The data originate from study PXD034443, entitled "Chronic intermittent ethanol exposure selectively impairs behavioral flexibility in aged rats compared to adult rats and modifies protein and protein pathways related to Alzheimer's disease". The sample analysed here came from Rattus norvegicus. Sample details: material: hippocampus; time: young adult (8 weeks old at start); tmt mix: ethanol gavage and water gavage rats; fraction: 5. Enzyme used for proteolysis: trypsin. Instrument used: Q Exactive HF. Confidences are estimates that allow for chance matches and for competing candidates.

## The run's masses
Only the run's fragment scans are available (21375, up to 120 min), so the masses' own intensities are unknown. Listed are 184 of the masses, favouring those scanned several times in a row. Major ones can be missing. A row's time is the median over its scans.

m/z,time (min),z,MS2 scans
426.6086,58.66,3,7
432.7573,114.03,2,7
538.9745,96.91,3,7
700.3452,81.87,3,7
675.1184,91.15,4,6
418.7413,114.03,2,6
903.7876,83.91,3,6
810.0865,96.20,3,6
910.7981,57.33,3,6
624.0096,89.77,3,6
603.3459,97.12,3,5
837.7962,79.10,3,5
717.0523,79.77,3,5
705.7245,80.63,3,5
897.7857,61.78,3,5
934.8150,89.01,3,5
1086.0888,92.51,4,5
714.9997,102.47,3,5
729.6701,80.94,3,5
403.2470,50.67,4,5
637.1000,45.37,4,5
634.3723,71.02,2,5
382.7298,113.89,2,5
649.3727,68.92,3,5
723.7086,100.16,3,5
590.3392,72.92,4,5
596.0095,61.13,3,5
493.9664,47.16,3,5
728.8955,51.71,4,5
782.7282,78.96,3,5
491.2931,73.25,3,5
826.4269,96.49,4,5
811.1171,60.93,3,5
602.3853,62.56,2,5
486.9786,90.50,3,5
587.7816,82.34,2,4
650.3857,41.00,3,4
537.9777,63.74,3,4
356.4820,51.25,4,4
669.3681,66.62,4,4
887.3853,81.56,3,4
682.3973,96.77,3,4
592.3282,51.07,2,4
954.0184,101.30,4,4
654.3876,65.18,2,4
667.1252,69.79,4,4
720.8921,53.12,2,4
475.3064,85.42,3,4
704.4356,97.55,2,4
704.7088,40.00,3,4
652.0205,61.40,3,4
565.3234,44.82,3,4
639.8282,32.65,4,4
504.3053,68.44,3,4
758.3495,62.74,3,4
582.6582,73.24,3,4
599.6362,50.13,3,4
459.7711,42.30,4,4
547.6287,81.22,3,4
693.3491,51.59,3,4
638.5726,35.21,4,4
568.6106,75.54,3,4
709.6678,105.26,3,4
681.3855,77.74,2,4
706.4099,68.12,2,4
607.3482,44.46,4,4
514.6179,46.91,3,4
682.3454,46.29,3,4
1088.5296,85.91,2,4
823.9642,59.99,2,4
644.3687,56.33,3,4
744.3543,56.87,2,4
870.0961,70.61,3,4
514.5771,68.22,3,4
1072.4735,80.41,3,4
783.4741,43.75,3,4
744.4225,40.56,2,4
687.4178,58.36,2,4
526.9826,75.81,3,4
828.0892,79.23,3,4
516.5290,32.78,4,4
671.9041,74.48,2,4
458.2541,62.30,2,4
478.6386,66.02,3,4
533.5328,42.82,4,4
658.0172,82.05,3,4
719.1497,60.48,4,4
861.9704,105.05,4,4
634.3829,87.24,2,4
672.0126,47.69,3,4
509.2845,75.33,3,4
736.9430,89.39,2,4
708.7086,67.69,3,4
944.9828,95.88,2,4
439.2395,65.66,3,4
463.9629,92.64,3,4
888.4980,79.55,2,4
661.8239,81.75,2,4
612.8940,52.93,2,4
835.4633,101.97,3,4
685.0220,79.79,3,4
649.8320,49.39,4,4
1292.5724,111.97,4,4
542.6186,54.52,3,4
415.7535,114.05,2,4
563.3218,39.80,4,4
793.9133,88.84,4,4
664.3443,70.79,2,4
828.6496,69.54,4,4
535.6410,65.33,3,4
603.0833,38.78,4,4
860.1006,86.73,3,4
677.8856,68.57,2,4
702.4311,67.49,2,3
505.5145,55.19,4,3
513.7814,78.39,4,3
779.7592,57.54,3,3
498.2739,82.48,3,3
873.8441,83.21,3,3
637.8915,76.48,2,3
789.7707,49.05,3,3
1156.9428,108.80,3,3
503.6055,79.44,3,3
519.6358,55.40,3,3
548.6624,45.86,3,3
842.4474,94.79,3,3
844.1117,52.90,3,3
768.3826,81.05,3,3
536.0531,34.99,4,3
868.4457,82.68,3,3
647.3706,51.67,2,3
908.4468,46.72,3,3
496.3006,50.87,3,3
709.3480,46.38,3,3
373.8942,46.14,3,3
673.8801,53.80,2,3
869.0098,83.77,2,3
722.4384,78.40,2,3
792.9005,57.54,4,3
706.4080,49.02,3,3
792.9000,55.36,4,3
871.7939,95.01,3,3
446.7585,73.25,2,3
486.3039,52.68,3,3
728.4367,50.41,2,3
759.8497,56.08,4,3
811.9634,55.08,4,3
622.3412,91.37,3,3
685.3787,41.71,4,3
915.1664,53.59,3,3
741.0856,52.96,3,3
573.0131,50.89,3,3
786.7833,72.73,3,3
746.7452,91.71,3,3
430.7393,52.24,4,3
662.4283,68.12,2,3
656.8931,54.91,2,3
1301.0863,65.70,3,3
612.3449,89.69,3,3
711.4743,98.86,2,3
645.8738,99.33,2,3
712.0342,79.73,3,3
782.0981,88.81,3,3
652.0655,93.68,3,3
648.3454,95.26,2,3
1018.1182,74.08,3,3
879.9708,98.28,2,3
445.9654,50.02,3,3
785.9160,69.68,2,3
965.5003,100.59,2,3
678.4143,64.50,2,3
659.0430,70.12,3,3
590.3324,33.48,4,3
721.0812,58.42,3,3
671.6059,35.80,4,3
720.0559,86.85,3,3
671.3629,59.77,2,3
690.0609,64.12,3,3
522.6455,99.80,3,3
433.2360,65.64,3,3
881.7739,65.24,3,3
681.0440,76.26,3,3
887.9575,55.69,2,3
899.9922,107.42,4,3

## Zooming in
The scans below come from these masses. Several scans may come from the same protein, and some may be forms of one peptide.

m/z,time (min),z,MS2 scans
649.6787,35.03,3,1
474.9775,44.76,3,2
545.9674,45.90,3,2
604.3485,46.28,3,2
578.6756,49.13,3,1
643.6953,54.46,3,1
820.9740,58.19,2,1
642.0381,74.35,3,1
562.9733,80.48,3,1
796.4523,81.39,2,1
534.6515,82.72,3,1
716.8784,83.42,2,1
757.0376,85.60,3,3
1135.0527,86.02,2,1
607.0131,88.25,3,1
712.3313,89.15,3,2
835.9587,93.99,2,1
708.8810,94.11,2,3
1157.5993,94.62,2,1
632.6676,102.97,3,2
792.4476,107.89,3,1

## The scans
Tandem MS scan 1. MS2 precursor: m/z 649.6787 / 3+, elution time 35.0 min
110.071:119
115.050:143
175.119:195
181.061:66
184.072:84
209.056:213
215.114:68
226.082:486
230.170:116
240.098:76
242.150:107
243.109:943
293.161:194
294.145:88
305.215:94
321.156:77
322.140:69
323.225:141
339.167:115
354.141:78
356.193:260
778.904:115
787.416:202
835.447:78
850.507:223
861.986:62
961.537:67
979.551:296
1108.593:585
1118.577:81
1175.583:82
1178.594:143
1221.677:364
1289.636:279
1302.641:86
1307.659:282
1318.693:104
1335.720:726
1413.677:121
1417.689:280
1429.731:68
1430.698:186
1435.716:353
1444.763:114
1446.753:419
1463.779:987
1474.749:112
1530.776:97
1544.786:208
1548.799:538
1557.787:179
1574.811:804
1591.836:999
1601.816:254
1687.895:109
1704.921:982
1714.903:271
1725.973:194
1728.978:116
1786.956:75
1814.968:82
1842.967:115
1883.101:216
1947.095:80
Assignments:
y1: 175.119
y4: 850.507
y5: 979.551
y6: 1108.593
y7: 1221.677
y8: 1335.720
y9: 1463.779
y10: 1591.836
y11: 1704.921
b2: 243.109
b3: 356.193
y5-H2O: 961.537
y8-NH3: 1318.693
y9-NH3: 1446.753
y10-NH3: 1574.811
y10-H2O++: 787.416
y11-NH3: 1687.895
y12-H2O: 1814.968
b2-NH3: 226.082
b3-NH3: 339.167
a2: 215.114
internal QL: 242.150
cleaved tag: 305.215
What it could be: {"NQLQQNIEENK[+304.2071]ER": "99%"}
Source protein: Neurabin-1 (Ppp1r9a, O35867)

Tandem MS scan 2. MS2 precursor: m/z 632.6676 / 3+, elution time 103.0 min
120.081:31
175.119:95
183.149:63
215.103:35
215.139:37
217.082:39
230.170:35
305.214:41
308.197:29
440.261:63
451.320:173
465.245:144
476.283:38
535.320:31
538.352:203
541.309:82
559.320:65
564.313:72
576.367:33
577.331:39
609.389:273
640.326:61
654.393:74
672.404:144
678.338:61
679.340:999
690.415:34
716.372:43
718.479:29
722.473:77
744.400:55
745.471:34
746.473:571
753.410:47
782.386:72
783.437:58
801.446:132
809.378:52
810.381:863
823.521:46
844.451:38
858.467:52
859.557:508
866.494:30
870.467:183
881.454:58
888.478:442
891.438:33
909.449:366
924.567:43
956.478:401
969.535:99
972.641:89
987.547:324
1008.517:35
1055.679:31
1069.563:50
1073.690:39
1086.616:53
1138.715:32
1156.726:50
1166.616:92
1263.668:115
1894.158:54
Assignments: no ion series assigned
What it could be: unassigned

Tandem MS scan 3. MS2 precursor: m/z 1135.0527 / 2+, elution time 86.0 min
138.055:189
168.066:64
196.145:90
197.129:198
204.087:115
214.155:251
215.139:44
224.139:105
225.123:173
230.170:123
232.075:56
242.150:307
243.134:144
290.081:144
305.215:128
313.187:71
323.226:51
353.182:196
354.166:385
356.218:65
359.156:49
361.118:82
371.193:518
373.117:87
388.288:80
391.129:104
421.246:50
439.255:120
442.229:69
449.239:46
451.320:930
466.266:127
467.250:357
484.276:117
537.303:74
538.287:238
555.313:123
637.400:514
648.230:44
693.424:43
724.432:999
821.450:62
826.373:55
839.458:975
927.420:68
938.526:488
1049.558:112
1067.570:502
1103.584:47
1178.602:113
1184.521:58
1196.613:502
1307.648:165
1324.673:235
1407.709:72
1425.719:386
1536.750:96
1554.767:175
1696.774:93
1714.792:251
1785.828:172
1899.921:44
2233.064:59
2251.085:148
Assignments:
y1: 451.320
y2: 637.400
y3: 724.432
y4: 839.458
y5: 938.526
y6: 1067.570
y7: 1196.613
y8: 1324.673
y9: 1425.719
y10: 1554.767
y11: 1714.792
y12: 1785.828
b2: 242.150
b3: 371.193
b4: 484.276
b5: 555.313
y4-H2O: 821.450
y6-H2O: 1049.558
y7-H2O: 1178.602
y8-NH3: 1307.648
y9-H2O: 1407.709
y10-H2O: 1536.750
y11-H2O: 1696.774
b2-H2O: 224.139
b2-NH3: 225.123
b3-H2O: 353.182
b3-NH3: 354.166
b4-H2O: 466.266
b4-NH3: 467.250
b5-H2O: 537.303
b5-NH3: 538.287
b7-H2O: 826.373
b8-H2O: 927.420
b10-H2O: 1184.521
a2: 214.155
internal LE-CO: 215.139
internal AC[+57.0215]: 232.075
internal LE: 243.134
internal C[+57.0215]E: 290.081
internal LEL: 356.218
internal ETQ: 359.156
internal AC[+57.0215]E: 361.118
internal C[+57.0215]ET-H2O: 373.117
internal C[+57.0215]ET: 391.129
cleaved tag: 305.215
What it could be: {"QLELAC[+57.0215]ETQEEVDSWK[+304.2071]": "99%"}
Source protein: Dynamin-1 (Dnm1, P21575)

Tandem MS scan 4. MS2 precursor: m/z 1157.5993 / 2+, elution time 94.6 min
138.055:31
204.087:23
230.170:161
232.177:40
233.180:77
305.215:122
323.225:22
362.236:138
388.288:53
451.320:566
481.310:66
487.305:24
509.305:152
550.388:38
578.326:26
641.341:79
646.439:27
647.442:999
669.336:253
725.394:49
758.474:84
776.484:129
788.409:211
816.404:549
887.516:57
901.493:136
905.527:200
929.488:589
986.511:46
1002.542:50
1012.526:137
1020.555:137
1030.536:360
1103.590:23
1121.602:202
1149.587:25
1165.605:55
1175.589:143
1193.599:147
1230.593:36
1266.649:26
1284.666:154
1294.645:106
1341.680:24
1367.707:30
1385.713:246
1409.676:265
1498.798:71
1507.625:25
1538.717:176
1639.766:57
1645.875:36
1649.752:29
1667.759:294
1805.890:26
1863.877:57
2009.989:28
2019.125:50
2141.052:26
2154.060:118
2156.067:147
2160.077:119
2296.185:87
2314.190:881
Assignments:
y1: 451.320
y2: 550.388
y3: 647.442
y4: 776.484
y5: 905.527
y6: 1020.555
y7: 1121.602
y8: 1284.666
y9: 1385.713
y10: 1498.798
y11: 1645.875
y12: 1805.890
b1: 362.236
b2: 509.305
b3: 669.336
b4: 816.404
b5: 929.488
b6: 1030.536
b7: 1193.599
b8: 1294.645
b9: 1409.676
b10: 1538.717
b11: 1667.759
b13: 1863.877
y4-H2O: 758.474
y5-H2O: 887.516
y6-H2O: 1002.542
y7-H2O: 1103.590
y8-H2O: 1266.649
y9-H2O: 1367.707
b6-H2O: 1012.526
b7-H2O: 1175.589
b11-H2O: 1649.752
a2: 481.310
a3: 641.341
a4: 788.409
a5: 901.493
a7: 1165.605
a11: 1639.766
precursor: 2314.190
cleaved tag: 305.215
What it could be: {"[+304.2071]-GFC[+57.0215]FITYTDEEPVK[+304.2071]": "99%"}
Source protein: Heterogeneous nuclear ribonucleoprotein D-like (Hnrnpdl, Q3SWU3)

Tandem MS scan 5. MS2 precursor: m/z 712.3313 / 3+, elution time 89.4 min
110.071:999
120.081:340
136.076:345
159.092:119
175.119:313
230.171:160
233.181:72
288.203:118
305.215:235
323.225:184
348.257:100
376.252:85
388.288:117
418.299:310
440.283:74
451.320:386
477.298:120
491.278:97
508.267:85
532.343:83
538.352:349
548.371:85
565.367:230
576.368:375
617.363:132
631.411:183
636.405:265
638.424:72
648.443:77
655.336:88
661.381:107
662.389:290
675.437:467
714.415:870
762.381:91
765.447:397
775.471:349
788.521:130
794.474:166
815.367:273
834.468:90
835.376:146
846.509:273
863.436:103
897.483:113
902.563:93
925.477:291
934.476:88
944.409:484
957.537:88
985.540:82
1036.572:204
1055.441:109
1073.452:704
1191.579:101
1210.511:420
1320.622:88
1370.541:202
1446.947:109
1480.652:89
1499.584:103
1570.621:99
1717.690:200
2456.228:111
Assignments:
y1: 175.119
y3: 508.267
y4: 655.336
y5: 815.367
y6: 944.409
y7: 1073.452
y8: 1210.511
y9: 1370.541
y10: 1499.584
y11: 1570.621
y12: 1717.690
b1: 418.299
b2: 565.367
b3: 636.405
b4: 765.447
b5: 925.477
b7: 1191.579
b8: 1320.622
b9: 1480.652
y7-H2O: 1055.441
a5: 897.483
imm H: 110.071
imm F: 120.081
imm W: 159.092
cleaved tag: 305.215
What it could be: {"[+304.2071]-LFAEC[+57.0215]HEEC[+57.0215]FWFR": "99%"}
Source protein: OCIA domain-containing protein 1 (Ociad1, Q5XIG4)

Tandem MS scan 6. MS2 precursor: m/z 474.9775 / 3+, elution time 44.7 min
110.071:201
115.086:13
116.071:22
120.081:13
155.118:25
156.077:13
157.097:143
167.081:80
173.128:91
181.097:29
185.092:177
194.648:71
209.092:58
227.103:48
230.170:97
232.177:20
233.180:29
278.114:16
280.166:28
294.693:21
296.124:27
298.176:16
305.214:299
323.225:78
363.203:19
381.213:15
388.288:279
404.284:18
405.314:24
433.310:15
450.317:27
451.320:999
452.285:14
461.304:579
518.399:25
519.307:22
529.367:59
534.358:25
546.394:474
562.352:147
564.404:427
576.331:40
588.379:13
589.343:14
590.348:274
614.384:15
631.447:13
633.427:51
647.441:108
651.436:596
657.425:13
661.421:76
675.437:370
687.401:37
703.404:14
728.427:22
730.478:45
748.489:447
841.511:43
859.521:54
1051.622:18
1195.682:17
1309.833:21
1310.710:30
Assignments:
y1: 451.320
y2: 564.404
y3: 651.436
y4: 748.489
y6: 1309.833
b2: 546.394
b3: 675.437
b5: 859.521
y1-H2O: 433.310
y3-H2O: 633.427
y4-H2O: 730.478
b2-NH3: 529.367
b3-H2O: 657.425
b5-H2O: 841.511
a2: 518.399
a3: 647.441
internal PS-CO: 157.097
internal PS-H2O: 167.081
internal PS: 185.092
internal EP-H2O: 209.092
internal EP: 227.103
internal PSI-H2O: 280.166
internal PSI: 298.176
internal K[+304.2071]E-CO: 534.358
internal K[+304.2071]E: 562.352
cleaved tag: 305.214
What it could be: {"LK[+304.2071]EPSIK[+304.2071]": "75%", "LK[+304.2071]EPSLK[+304.2071]": "25%"}
Source protein: Dynamin-1 (Dnm1, P21575) (or a close relative)

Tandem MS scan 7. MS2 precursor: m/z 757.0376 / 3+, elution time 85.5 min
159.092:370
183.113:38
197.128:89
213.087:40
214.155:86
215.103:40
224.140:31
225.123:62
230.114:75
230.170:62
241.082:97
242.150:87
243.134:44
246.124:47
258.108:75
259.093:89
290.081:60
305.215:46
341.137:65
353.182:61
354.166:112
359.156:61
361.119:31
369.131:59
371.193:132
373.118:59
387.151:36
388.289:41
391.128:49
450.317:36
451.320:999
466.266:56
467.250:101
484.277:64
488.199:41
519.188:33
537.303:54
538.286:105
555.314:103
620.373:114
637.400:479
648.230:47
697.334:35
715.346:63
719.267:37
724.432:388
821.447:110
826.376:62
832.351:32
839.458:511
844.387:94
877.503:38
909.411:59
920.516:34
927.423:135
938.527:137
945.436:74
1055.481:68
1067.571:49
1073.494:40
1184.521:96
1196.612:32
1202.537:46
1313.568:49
The same neutral mass as scan 3, at another charge. Recurring here: scan 3's b5, y1, y2, y3, y4, y5, y6 and y7.
Assignments:
y1: 451.320
y2: 637.400
y3: 724.432
y4: 839.458
y5: 938.527
y6: 1067.571
y7: 1196.612
b2: 242.150
b3: 371.193
b4: 484.277
b5: 555.314
b6: 715.346
b7: 844.387
b8: 945.436
b9: 1073.494
b10: 1202.537
y2-NH3: 620.373
y4-H2O: 821.447
y5-H2O: 920.516
b2-H2O: 224.140
b2-NH3: 225.123
b3-H2O: 353.182
b3-NH3: 354.166
b4-H2O: 466.266
b4-NH3: 467.250
b5-H2O: 537.303
b5-NH3: 538.286
b6-H2O: 697.334
b7-H2O: 826.376
b8-H2O: 927.423
b9-H2O: 1055.481
b10-H2O: 1184.521
b11-H2O: 1313.568
a2: 214.155
internal VD: 215.103
internal TQ: 230.114
internal EE-H2O: 241.082
internal LE: 243.134
internal QE: 258.108
internal EE: 259.093
internal C[+57.0215]E: 290.081
internal ETQ: 359.156
internal AC[+57.0215]E: 361.119
internal C[+57.0215]ET-H2O: 373.118
internal QEE: 387.151
internal C[+57.0215]ET: 391.128
internal ETQE: 488.199
internal C[+57.0215]ETQ: 519.188
imm W: 159.092
cleaved tag: 305.215
What it could be: {"QLELAC[+57.0215]ETQEEVDSWK[+304.2071]": "99%"}
Source protein: Dynamin-1 (Dnm1, P21575)

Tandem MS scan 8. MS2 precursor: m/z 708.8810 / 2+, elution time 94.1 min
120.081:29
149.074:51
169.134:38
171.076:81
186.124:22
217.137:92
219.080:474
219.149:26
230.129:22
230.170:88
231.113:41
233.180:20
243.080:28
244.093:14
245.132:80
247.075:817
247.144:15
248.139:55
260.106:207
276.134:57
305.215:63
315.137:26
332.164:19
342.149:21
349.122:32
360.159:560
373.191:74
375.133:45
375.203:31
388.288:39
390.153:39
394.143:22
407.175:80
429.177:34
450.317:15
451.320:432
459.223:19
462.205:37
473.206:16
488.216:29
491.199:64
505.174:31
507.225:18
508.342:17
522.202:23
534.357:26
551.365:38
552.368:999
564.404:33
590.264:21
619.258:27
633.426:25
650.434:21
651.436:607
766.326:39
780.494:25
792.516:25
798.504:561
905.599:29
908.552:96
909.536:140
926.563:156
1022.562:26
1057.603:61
Assignments:
y1: 451.320
y2: 552.368
y3: 651.436
y4: 798.504
y5: 926.563
y6: 1057.603
b2: 247.075
b3: 360.159
b4: 491.199
b5: 619.258
b6: 766.326
y2-H2O: 534.357
y3-H2O: 633.426
y4-H2O: 780.494
y5-H2O: 908.552
y5-NH3: 909.536
b3-H2O: 342.149
a2: 219.080
a3: 332.164
internal ML-CO: 217.137
internal FV-CO: 219.149
internal ML: 245.132
internal FV: 247.144
internal QF-CO: 248.139
internal MQ: 260.106
internal QF: 276.134
internal LMQ: 373.191
internal QFV: 375.203
internal MQF: 407.175
imm F: 120.081
cleaved tag: 305.215
What it could be: {"DMLMQFVTK[+304.2071]": "99%"}
Source protein: Dynamin-1 (Dnm1, P21575)

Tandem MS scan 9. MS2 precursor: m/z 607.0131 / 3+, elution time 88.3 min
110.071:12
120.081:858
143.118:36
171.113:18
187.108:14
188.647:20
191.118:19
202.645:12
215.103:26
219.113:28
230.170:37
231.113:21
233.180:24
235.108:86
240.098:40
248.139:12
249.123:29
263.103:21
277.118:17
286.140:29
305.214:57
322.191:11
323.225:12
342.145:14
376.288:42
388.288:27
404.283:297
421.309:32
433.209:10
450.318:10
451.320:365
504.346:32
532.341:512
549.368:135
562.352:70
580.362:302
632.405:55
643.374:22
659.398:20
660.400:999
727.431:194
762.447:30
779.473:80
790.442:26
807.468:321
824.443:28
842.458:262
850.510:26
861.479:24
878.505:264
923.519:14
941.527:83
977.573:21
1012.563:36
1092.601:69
Assignments:
y1: 451.320
y2: 580.362
y3: 727.431
y4: 842.458
y5: 941.527
y6: 1012.563
b1: 404.283
b2: 532.341
b3: 660.400
b4: 807.468
b5: 878.505
b6: 977.573
b7: 1092.601
y2-H2O: 562.352
y4-H2O: 824.443
y5-H2O: 923.519
b3-NH3: 643.374
b4-NH3: 790.442
b5-NH3: 861.479
a1: 376.288
a2: 504.346
a3: 632.405
a4: 779.473
a5: 850.510
internal AV-CO: 143.118
internal AV: 171.113
internal VD-CO: 187.108
internal FA-CO: 191.118
internal VD: 215.103
internal FA: 219.113
internal DF-CO: 235.108
internal FE-CO: 249.123
internal DF: 263.103
internal FE: 277.118
internal AVD: 286.140
internal FAVD: 433.209
imm F: 120.081
cleaved tag: 305.214
What it could be: {"[+304.2071]-VQQFAVDFEK[+304.2071]": "99%"}
Source protein: Dynamin-1 (Dnm1, P21575) (or a close relative)

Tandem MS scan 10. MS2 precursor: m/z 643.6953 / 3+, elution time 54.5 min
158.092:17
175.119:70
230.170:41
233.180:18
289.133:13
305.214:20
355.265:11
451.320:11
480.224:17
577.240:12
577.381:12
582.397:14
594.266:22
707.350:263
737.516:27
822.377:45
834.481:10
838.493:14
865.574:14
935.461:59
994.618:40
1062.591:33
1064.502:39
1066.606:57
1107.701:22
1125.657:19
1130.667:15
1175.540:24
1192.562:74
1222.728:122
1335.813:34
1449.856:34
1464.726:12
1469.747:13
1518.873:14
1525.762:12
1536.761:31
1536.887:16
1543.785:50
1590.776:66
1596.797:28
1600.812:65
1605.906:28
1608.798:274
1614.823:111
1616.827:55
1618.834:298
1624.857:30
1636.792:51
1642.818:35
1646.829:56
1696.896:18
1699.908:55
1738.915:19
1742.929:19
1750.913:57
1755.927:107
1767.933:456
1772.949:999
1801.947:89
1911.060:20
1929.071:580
Assignments:
y1: 175.119
y4: 480.224
y5: 594.266
y6: 707.350
y7: 822.377
y8: 935.461
y9: 1064.502
y10: 1192.562
b1: 737.516
b2: 865.574
b3: 994.618
b4: 1107.701
b5: 1222.728
b6: 1335.813
b7: 1449.856
b8: 1536.887
y1-NH3: 158.092
y2-NH3: 289.133
y5-NH3: 577.240
y10-NH3: 1175.540
b8-H2O: 1518.873
b9-H2O: 1605.906
precursor: 1929.071
cleaved tag: 305.214
What it could be: {"[+304.2071]-K[+304.2071]QELDLNSSMR": "99%"}
Source protein: Protein PALS1 (Pals1, B4F7E7)

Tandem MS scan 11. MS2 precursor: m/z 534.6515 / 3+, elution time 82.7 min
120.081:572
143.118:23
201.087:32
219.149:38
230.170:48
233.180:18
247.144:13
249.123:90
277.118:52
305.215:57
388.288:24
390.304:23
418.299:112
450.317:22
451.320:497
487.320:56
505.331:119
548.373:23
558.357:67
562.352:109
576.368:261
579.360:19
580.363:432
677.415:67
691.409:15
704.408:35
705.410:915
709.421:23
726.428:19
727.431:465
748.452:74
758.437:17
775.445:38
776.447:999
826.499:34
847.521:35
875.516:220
Assignments:
y1: 451.320
y2: 580.363
y3: 727.431
y4: 826.499
b1: 418.299
b2: 505.331
b3: 576.368
b4: 705.410
b5: 776.447
b6: 875.516
y2-H2O: 562.352
y3-H2O: 709.421
b2-H2O: 487.320
b3-H2O: 558.357
b5-H2O: 758.437
a1: 390.304
a3: 548.373
a4: 677.415
a5: 748.452
a6: 847.521
internal AE: 201.087
internal VF-CO: 219.149
internal VF: 247.144
internal FE-CO: 249.123
internal FE: 277.118
imm F: 120.081
cleaved tag: 305.215
What it could be: {"[+304.2071]-LSAEAVFEK[+304.2071]": "99%"}
Source protein: Exopolyphosphatase PRUNE1 (Prune1, Q6AYG3)

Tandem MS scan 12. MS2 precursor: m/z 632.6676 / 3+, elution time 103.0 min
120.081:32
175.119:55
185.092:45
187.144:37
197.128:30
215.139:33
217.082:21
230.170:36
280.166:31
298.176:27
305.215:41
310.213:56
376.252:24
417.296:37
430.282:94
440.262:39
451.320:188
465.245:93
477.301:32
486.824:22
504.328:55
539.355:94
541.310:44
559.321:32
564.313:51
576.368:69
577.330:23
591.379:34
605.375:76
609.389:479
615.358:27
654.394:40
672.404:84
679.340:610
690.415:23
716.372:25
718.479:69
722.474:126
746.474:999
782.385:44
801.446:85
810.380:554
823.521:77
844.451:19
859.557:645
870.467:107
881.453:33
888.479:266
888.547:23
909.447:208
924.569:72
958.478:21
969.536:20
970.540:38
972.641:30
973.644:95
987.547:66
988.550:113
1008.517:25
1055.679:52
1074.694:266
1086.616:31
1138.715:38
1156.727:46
Assignments: no ion series assigned
What it could be: unknown

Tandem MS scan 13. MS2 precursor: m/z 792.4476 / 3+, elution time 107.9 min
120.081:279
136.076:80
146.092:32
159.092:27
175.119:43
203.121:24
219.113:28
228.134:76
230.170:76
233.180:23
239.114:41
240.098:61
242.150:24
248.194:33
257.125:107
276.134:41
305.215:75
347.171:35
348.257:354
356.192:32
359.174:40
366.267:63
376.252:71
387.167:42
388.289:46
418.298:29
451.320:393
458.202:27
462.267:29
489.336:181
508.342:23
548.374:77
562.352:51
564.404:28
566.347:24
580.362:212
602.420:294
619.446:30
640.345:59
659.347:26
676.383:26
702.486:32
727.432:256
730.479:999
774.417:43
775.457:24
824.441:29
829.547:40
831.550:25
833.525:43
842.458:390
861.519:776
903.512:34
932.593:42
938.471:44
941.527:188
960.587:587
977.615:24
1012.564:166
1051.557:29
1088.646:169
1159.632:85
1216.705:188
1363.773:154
Compared with scan 9, this peptide measures about 556.30 Da heavier. The peaks in common include that scan's y1, y2, y3, y4, y5 and y6. Moved by the same mass: that scan's b1 to 960.587 (b6 here), b2 to 1088.646 (b7 here), b3 to 1216.705 (b8 here), b4 to 1363.773 (b9 here).
Assignments:
y1: 451.320
y2: 580.362
y3: 727.432
y4: 842.458
y5: 941.527
y6: 1012.564
y7: 1159.632
b1: 376.252
b2: 489.336
b3: 602.420
b4: 730.479
b5: 861.519
b6: 960.587
b7: 1088.646
b8: 1216.705
b9: 1363.773
y2-H2O: 562.352
y4-H2O: 824.441
a1: 348.257
a4: 702.486
a5: 833.525
a6: 932.593
internal FA: 219.113
internal VQ: 228.134
internal LQ: 242.150
internal QQ: 257.125
internal QF: 276.134
internal QFA: 347.171
internal VQQ: 356.192
internal QMV: 359.174
imm F: 120.081
cleaved tag: 305.215
What it could be: {"[+304.2071]-ALLQMVQQFAVDFEK[+304.2071]": "99%"}
Source protein: Dynamin-1 (Dnm1, P21575) (or a close relative)

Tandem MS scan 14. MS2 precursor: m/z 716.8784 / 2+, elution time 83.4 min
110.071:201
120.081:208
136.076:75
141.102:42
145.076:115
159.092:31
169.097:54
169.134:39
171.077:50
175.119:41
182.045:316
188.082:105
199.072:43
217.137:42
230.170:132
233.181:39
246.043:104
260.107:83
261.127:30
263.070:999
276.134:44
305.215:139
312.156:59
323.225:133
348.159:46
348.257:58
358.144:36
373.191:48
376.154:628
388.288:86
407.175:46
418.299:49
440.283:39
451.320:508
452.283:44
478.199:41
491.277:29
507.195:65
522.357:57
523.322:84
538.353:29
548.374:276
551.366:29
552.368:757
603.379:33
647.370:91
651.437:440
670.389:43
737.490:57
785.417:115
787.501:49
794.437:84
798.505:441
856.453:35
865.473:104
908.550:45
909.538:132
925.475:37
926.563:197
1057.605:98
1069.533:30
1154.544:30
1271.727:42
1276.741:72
Against scan 8, the neutral mass is about 15.99 Da heavier. Shared peaks include scan 8's y1, y2, y3, y4, y5 and y6. Shifted by that mass: that scan's b2 to 263.070, b3 to 376.154, b4 to 507.195.
Assignments:
y1: 451.320
y2: 552.368
y3: 651.437
y4: 798.505
y5: 926.563
y6: 1057.605
b2: 263.070
b3: 376.154
b4: 507.195
y5-H2O: 908.550
y5-NH3: 909.538
b2-CH4SO: 199.072
b3-CH4SO: 312.156
b3-H2O: 358.144
a3: 348.159
internal MQ: 260.107
internal M[+15.9949]L: 261.127
internal QF: 276.134
internal LMQ: 373.191
internal MQF: 407.175
imm F: 120.081
cleaved tag: 305.215
What it could be: {"DM[+15.9949]LMQFVTK[+304.2071]": "99%"}
Source protein: Dynamin-1 (Dnm1, P21575)

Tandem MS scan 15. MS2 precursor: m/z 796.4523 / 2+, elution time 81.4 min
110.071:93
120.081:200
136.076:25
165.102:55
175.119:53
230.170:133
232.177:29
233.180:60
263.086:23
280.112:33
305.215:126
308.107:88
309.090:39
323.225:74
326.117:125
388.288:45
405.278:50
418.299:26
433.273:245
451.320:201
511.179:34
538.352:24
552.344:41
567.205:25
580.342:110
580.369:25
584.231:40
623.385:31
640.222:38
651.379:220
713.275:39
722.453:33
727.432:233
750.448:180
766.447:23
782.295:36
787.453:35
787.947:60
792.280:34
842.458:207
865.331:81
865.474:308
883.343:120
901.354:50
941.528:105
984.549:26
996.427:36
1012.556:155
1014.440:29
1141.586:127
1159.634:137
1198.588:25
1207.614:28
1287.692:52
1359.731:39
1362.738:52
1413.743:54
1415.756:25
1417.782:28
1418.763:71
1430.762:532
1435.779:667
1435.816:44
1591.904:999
Compared with scan 9, the neutral mass is about 227.13 Da lighter. The peaks in common include scan 9's y1, y2, y3, y4 and y5. Shifted by that mass: that scan's b3 to 433.273 (b1 here), b4 to 580.342 (b2 here), b5 to 651.379 (b3 here), b6 to 750.448 (b4 here), b7 to 865.474 (b5 here).
Assignments:
y1: 451.320
y2: 580.369
y3: 727.432
y4: 842.458
y5: 941.528
y7: 1159.634
b1: 433.273
b2: 580.342
b3: 651.379
b4: 750.448
b5: 865.474
b7: 1141.586
a1: 405.278
a2: 552.344
a3: 623.385
a4: 722.453
precursor-H2O++: 787.453
precursor-NH3++: 787.947
precursor: 1591.904
imm F: 120.081
cleaved tag: 305.215
What it could be: {"[+304.2071]-QFAVDFEK[+304.2071]": "99%"}
Source protein: Dynamin-1 (Dnm1, P21575) (or a close relative)

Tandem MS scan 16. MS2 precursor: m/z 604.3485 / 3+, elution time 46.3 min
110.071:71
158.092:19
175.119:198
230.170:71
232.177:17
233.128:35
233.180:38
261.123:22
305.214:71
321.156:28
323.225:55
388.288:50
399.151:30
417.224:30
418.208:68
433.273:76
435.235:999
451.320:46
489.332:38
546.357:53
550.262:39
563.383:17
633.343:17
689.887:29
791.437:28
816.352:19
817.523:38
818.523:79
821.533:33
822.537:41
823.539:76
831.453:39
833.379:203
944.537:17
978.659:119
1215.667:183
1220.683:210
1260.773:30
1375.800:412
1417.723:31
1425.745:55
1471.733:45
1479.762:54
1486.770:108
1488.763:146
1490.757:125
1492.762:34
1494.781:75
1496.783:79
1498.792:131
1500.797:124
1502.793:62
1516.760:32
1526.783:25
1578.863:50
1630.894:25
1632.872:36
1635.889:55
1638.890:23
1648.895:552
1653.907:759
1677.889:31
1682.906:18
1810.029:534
Assignments:
y1: 175.119
y3: 435.235
y4: 550.262
y7: 833.379
y8++: 633.343
y9++: 689.887
b1: 433.273
b2: 546.357
b3: 978.659
y1-NH3: 158.092
y2-NH3: 321.156
y3-H2O: 417.224
y3-NH3: 418.208
y7-NH3: 816.352
internal PGED: 399.151
cleaved tag: 305.214
What it could be: {"[+304.2071]-QLK[+304.2071]PGEDPYR": "99%"}
Source protein: Polypeptide N-acetylgalactosaminyltransferase (Galnt16, F1LQN1)

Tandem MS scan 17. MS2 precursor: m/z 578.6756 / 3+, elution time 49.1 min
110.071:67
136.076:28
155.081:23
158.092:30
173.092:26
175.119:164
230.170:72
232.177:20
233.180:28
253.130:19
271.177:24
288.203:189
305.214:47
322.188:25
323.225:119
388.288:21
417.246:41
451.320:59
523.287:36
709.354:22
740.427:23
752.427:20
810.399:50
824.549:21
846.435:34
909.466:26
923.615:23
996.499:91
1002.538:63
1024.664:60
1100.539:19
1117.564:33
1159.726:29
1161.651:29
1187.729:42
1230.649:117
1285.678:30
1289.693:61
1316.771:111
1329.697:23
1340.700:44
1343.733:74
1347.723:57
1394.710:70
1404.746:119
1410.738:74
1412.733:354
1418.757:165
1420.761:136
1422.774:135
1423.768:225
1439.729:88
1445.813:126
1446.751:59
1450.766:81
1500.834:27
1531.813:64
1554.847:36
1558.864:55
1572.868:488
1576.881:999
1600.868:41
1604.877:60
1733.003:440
Assignments:
y1: 175.119
y2: 288.203
y3: 417.246
y5: 709.354
y6: 810.399
y7: 909.466
y8: 996.499
b2: 824.549
b3: 923.615
b4: 1024.664
b5: 1187.729
b6: 1316.771
b7: 1445.813
y1-NH3: 158.092
y2-NH3: 271.177
a5: 1159.726
precursor: 1733.003
imm Y: 136.076
cleaved tag: 305.214
What it could be: {"[+304.2071]-K[+304.2071]SVTYEELR as its M+1 isotope": "99%"}
Source protein: OCIA domain-containing protein 1 (Ociad1, Q5XIG4)

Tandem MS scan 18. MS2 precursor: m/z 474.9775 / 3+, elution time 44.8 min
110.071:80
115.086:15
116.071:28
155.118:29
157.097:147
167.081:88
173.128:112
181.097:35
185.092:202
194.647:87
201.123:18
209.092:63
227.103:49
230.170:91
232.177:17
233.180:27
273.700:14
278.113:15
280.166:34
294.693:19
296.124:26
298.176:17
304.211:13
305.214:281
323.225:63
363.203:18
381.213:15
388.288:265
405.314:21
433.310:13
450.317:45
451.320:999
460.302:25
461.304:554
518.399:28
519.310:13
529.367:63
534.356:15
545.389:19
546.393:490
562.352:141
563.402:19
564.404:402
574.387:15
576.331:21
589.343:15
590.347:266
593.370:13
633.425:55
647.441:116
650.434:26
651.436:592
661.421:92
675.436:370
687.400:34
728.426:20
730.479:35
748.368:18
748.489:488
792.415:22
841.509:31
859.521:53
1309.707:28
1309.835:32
Assignments:
y1: 451.320
y2: 564.404
y3: 651.436
y4: 748.489
y6: 1309.835
b2: 546.393
b2++: 273.700
b3: 675.436
b5: 859.521
y1-H2O: 433.310
y3-H2O: 633.425
y4-H2O: 730.479
b2-NH3: 529.367
b5-H2O: 841.509
a2: 518.399
a3: 647.441
internal PS-CO: 157.097
internal PS-H2O: 167.081
internal SI-CO: 173.128
internal PS: 185.092
internal SI: 201.123
internal EP-H2O: 209.092
internal EP: 227.103
internal PSI-H2O: 280.166
internal PSI: 298.176
internal K[+304.2071]E-CO: 534.356
internal K[+304.2071]E: 562.352
cleaved tag: 305.214
What it could be: {"LK[+304.2071]EPSIK[+304.2071]": "75%", "LK[+304.2071]EPSLK[+304.2071]": "25%"}
Source protein: Dynamin-1 (Dnm1, P21575) (or a close relative)

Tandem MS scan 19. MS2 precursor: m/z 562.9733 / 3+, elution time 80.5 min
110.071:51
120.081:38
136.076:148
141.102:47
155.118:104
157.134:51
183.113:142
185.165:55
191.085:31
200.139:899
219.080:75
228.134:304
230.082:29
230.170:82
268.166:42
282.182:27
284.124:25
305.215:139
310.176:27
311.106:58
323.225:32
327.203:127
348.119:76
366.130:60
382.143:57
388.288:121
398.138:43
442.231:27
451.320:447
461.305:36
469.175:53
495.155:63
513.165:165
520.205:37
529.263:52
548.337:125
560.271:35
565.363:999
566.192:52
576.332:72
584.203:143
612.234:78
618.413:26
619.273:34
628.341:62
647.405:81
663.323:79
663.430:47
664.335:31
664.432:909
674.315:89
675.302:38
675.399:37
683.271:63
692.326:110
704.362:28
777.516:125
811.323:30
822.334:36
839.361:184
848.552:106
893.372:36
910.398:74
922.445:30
Assignments:
y1: 451.320
y2: 565.363
y3: 664.432
y4: 777.516
y5: 848.552
b2: 228.134
b3: 327.203
b4: 442.231
b5: 529.263
b6: 692.326
b7: 839.361
b8: 910.398
y2-NH3: 548.337
y3-NH3: 647.405
b3-NH3: 310.176
b6-H2O: 674.315
b6-NH3: 675.302
b7-NH3: 822.334
b8-NH3: 893.372
a2: 200.139
a6: 664.335
internal M[+15.9949]A-CO: 191.085
internal M[+15.9949]A: 219.080
internal YM[+15.9949]: 311.106
internal DSY-H2O: 348.119
internal DSY: 366.130
internal YM[+15.9949]A: 382.143
internal SYM[+15.9949]: 398.138
internal SYM[+15.9949]A: 469.175
internal DSYM[+15.9949]: 513.165
imm Y: 136.076
cleaved tag: 305.215
What it could be: {"NLVDSYM[+15.9949]AIVNK[+304.2071]": "99%"}
Source protein: Dynamin-1 (Dnm1, P21575)

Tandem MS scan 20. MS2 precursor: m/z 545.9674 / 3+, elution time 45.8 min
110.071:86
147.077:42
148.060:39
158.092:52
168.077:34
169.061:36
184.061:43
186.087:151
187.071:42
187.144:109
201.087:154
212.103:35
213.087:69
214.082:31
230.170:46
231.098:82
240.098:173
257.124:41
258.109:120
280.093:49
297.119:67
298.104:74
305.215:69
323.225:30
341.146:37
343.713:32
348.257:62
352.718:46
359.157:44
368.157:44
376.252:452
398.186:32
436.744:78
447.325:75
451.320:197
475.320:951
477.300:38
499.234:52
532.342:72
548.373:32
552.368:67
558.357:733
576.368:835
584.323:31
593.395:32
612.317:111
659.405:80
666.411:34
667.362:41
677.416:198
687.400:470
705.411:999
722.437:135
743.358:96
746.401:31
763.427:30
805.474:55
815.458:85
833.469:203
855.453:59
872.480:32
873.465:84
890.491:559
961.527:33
Assignments:
y1: 451.320
y2: 552.368
y3: 666.411
b4: 499.234
b5: 612.317
b6: 743.358
y4-NH3: 763.427
a2: 187.144
a5: 584.323
imm H: 110.071
cleaved tag: 305.215
What it could be: {"TIM[+15.9949]HLMINNTK[+304.2071]": "80%", "anything else": "20%"}
Source protein: Dynamin-1 (Dnm1, P21575) (or a close relative), if the peptide is right

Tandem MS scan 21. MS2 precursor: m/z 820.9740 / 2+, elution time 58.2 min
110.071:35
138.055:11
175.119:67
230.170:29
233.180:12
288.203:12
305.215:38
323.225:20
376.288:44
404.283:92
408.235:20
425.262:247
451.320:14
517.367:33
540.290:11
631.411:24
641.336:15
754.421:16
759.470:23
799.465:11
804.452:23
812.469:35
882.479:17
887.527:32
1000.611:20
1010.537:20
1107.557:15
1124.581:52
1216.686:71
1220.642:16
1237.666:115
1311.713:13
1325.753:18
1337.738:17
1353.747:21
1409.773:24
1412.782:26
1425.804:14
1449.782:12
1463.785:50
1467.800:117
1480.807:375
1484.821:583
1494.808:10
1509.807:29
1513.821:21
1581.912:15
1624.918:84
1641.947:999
Assignments:
y1: 175.119
y2: 288.203
y3: 425.262
y4: 540.290
y5: 641.336
y6: 754.421
y7: 882.479
y8: 1010.537
y9: 1124.581
y10: 1237.666
b1: 404.283
b2: 517.367
b3: 631.411
b4: 759.470
b5: 887.527
b6: 1000.611
b8: 1216.686
b9: 1353.747
y3-NH3: 408.235
y9-NH3: 1107.557
y10-NH3: 1220.642
a1: 376.288
a9: 1325.753
imm H: 110.071
cleaved tag: 305.215
What it could be: {"[+304.2071]-VLNQQLTN[+0.9840]HIR": "99%"}
Source protein: Dynamin-1 (Dnm1, P21575) (or a close relative)

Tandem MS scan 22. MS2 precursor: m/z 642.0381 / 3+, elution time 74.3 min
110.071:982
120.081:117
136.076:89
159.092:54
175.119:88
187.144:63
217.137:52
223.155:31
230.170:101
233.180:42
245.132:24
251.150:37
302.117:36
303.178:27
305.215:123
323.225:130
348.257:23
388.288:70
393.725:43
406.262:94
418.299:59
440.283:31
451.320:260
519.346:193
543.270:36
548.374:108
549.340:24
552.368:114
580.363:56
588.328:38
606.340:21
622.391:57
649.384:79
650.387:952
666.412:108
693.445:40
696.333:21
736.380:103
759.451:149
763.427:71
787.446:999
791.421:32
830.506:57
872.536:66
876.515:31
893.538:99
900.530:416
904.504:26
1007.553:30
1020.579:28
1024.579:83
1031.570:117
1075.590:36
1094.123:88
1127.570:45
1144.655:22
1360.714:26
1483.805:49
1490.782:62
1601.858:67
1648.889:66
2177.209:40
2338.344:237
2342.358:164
Assignments:
y1: 451.320
y2: 552.368
y3: 666.412
y5: 893.538
y6: 1024.579
b1: 406.262
b2: 519.346
b3: 650.387
b4: 787.446
b5: 900.530
b6: 1031.570
b7: 1144.655
y3-NH3: 649.384
y4-NH3: 763.427
y5-NH3: 876.515
y6-NH3: 1007.553
a3: 622.391
a4: 759.451
a5: 872.536
internal IM-CO: 217.137
internal HL-CO: 223.155
internal IM: 245.132
internal HL: 251.150
imm H: 110.071
cleaved tag: 305.215
What it could be: {"[+304.2071]-TIMHLMINNTK[+304.2071]": "99%"}
Source protein: Dynamin-1 (Dnm1, P21575) (or a close relative)

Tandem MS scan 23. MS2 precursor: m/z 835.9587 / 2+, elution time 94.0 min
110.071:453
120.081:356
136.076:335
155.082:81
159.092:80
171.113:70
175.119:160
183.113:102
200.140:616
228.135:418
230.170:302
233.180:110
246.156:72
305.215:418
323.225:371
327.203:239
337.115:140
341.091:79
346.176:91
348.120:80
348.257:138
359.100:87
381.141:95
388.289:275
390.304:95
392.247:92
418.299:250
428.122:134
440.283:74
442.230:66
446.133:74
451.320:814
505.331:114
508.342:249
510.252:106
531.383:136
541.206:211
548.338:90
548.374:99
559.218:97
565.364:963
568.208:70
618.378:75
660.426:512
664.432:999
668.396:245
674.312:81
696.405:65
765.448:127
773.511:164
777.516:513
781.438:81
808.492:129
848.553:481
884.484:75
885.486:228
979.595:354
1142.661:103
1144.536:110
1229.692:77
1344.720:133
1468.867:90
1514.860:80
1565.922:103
Relative to scan 19, the neutral mass is about 16.00 Da lighter. The peaks in common include that scan's b2, b3, b4, y1, y2, y3, y4 and y5.
Assignments:
y1: 451.320
y2: 565.364
y3: 664.432
y4: 777.516
y5: 848.553
y6: 979.595
y7: 1142.661
y8: 1229.692
y9: 1344.720
b2: 228.135
b3: 327.203
b4: 442.230
y2-NH3: 548.338
b6-H2O: 674.312
a2: 200.140
imm Y: 136.076
cleaved tag: 305.215
What it could be: {"NLVDSYMAIVNK[+304.2071]": "99%"}
Source protein: Dynamin-1 (Dnm1, P21575)

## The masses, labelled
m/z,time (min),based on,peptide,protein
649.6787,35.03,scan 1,NQLQQNIEENK[+304.2071]ER,Ppp1r9a
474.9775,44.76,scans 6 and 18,LK[+304.2071]EPSIK[+304.2071] (I or L uncertain),Dnm1 (or a close relative)
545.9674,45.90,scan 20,TIM[+15.9949]HLMINNTK[+304.2071] (uncertain),"Dnm1 (or a close relative), if the peptide is right"
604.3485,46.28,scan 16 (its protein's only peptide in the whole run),[+304.2071]-QLK[+304.2071]PGEDPYR,Galnt16 (rests on one peptide)
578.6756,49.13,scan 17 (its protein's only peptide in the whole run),[+304.2071]-K[+304.2071]SVTYEELR as its M+1 isotope,Ociad1 (rests on one peptide)
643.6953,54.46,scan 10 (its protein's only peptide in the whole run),[+304.2071]-K[+304.2071]QELDLNSSMR,Pals1 (rests on one peptide)
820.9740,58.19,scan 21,[+304.2071]-VLNQQLTN[+0.9840]HIR,Dnm1 (or a close relative)
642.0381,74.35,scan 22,[+304.2071]-TIMHLMINNTK[+304.2071],Dnm1 (or a close relative)
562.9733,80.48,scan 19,NLVDSYM[+15.9949]AIVNK[+304.2071],Dnm1
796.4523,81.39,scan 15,[+304.2071]-QFAVDFEK[+304.2071],Dnm1 (or a close relative)
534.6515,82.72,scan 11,[+304.2071]-LSAEAVFEK[+304.2071],Prune1
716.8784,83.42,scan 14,DM[+15.9949]LMQFVTK[+304.2071],Dnm1
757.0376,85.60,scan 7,QLELAC[+57.0215]ETQEEVDSWK[+304.2071],Dnm1
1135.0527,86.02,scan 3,QLELAC[+57.0215]ETQEEVDSWK[+304.2071],Dnm1
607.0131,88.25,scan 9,[+304.2071]-VQQFAVDFEK[+304.2071],Dnm1 (or a close relative)
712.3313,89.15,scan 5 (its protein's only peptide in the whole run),[+304.2071]-LFAEC[+57.0215]HEEC[+57.0215]FWFR,Ociad1 (rests on one peptide)
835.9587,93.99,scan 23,NLVDSYMAIVNK[+304.2071],Dnm1
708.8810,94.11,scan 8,DMLMQFVTK[+304.2071],Dnm1
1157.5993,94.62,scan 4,[+304.2071]-GFC[+57.0215]FITYTDEEPVK[+304.2071],Hnrnpdl
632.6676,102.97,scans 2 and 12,not assigned,-
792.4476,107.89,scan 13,[+304.2071]-ALLQMVQQFAVDFEK[+304.2071],Dnm1 (or a close relative)

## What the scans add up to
- Scans 3, 6, 7, 8, 9, 13, 14, 15, 18, 19, 21, 22 and 23: 9 peptides of Dynamin-1 (Dnm1, P21575). These scans cover residues 158-166, 280-290, 328-342, 420-426, 602-617, 664-675 and 684-694 of its 864 residues. 6 of the peptides could also come from a close relative. Scan 20 may belong here too.
- Scans 5 and 17: 2 peptides of OCIA domain-containing protein 1 (Ociad1, Q5XIG4). These scans cover residues 34-46 and 197-205 of its 247 residues.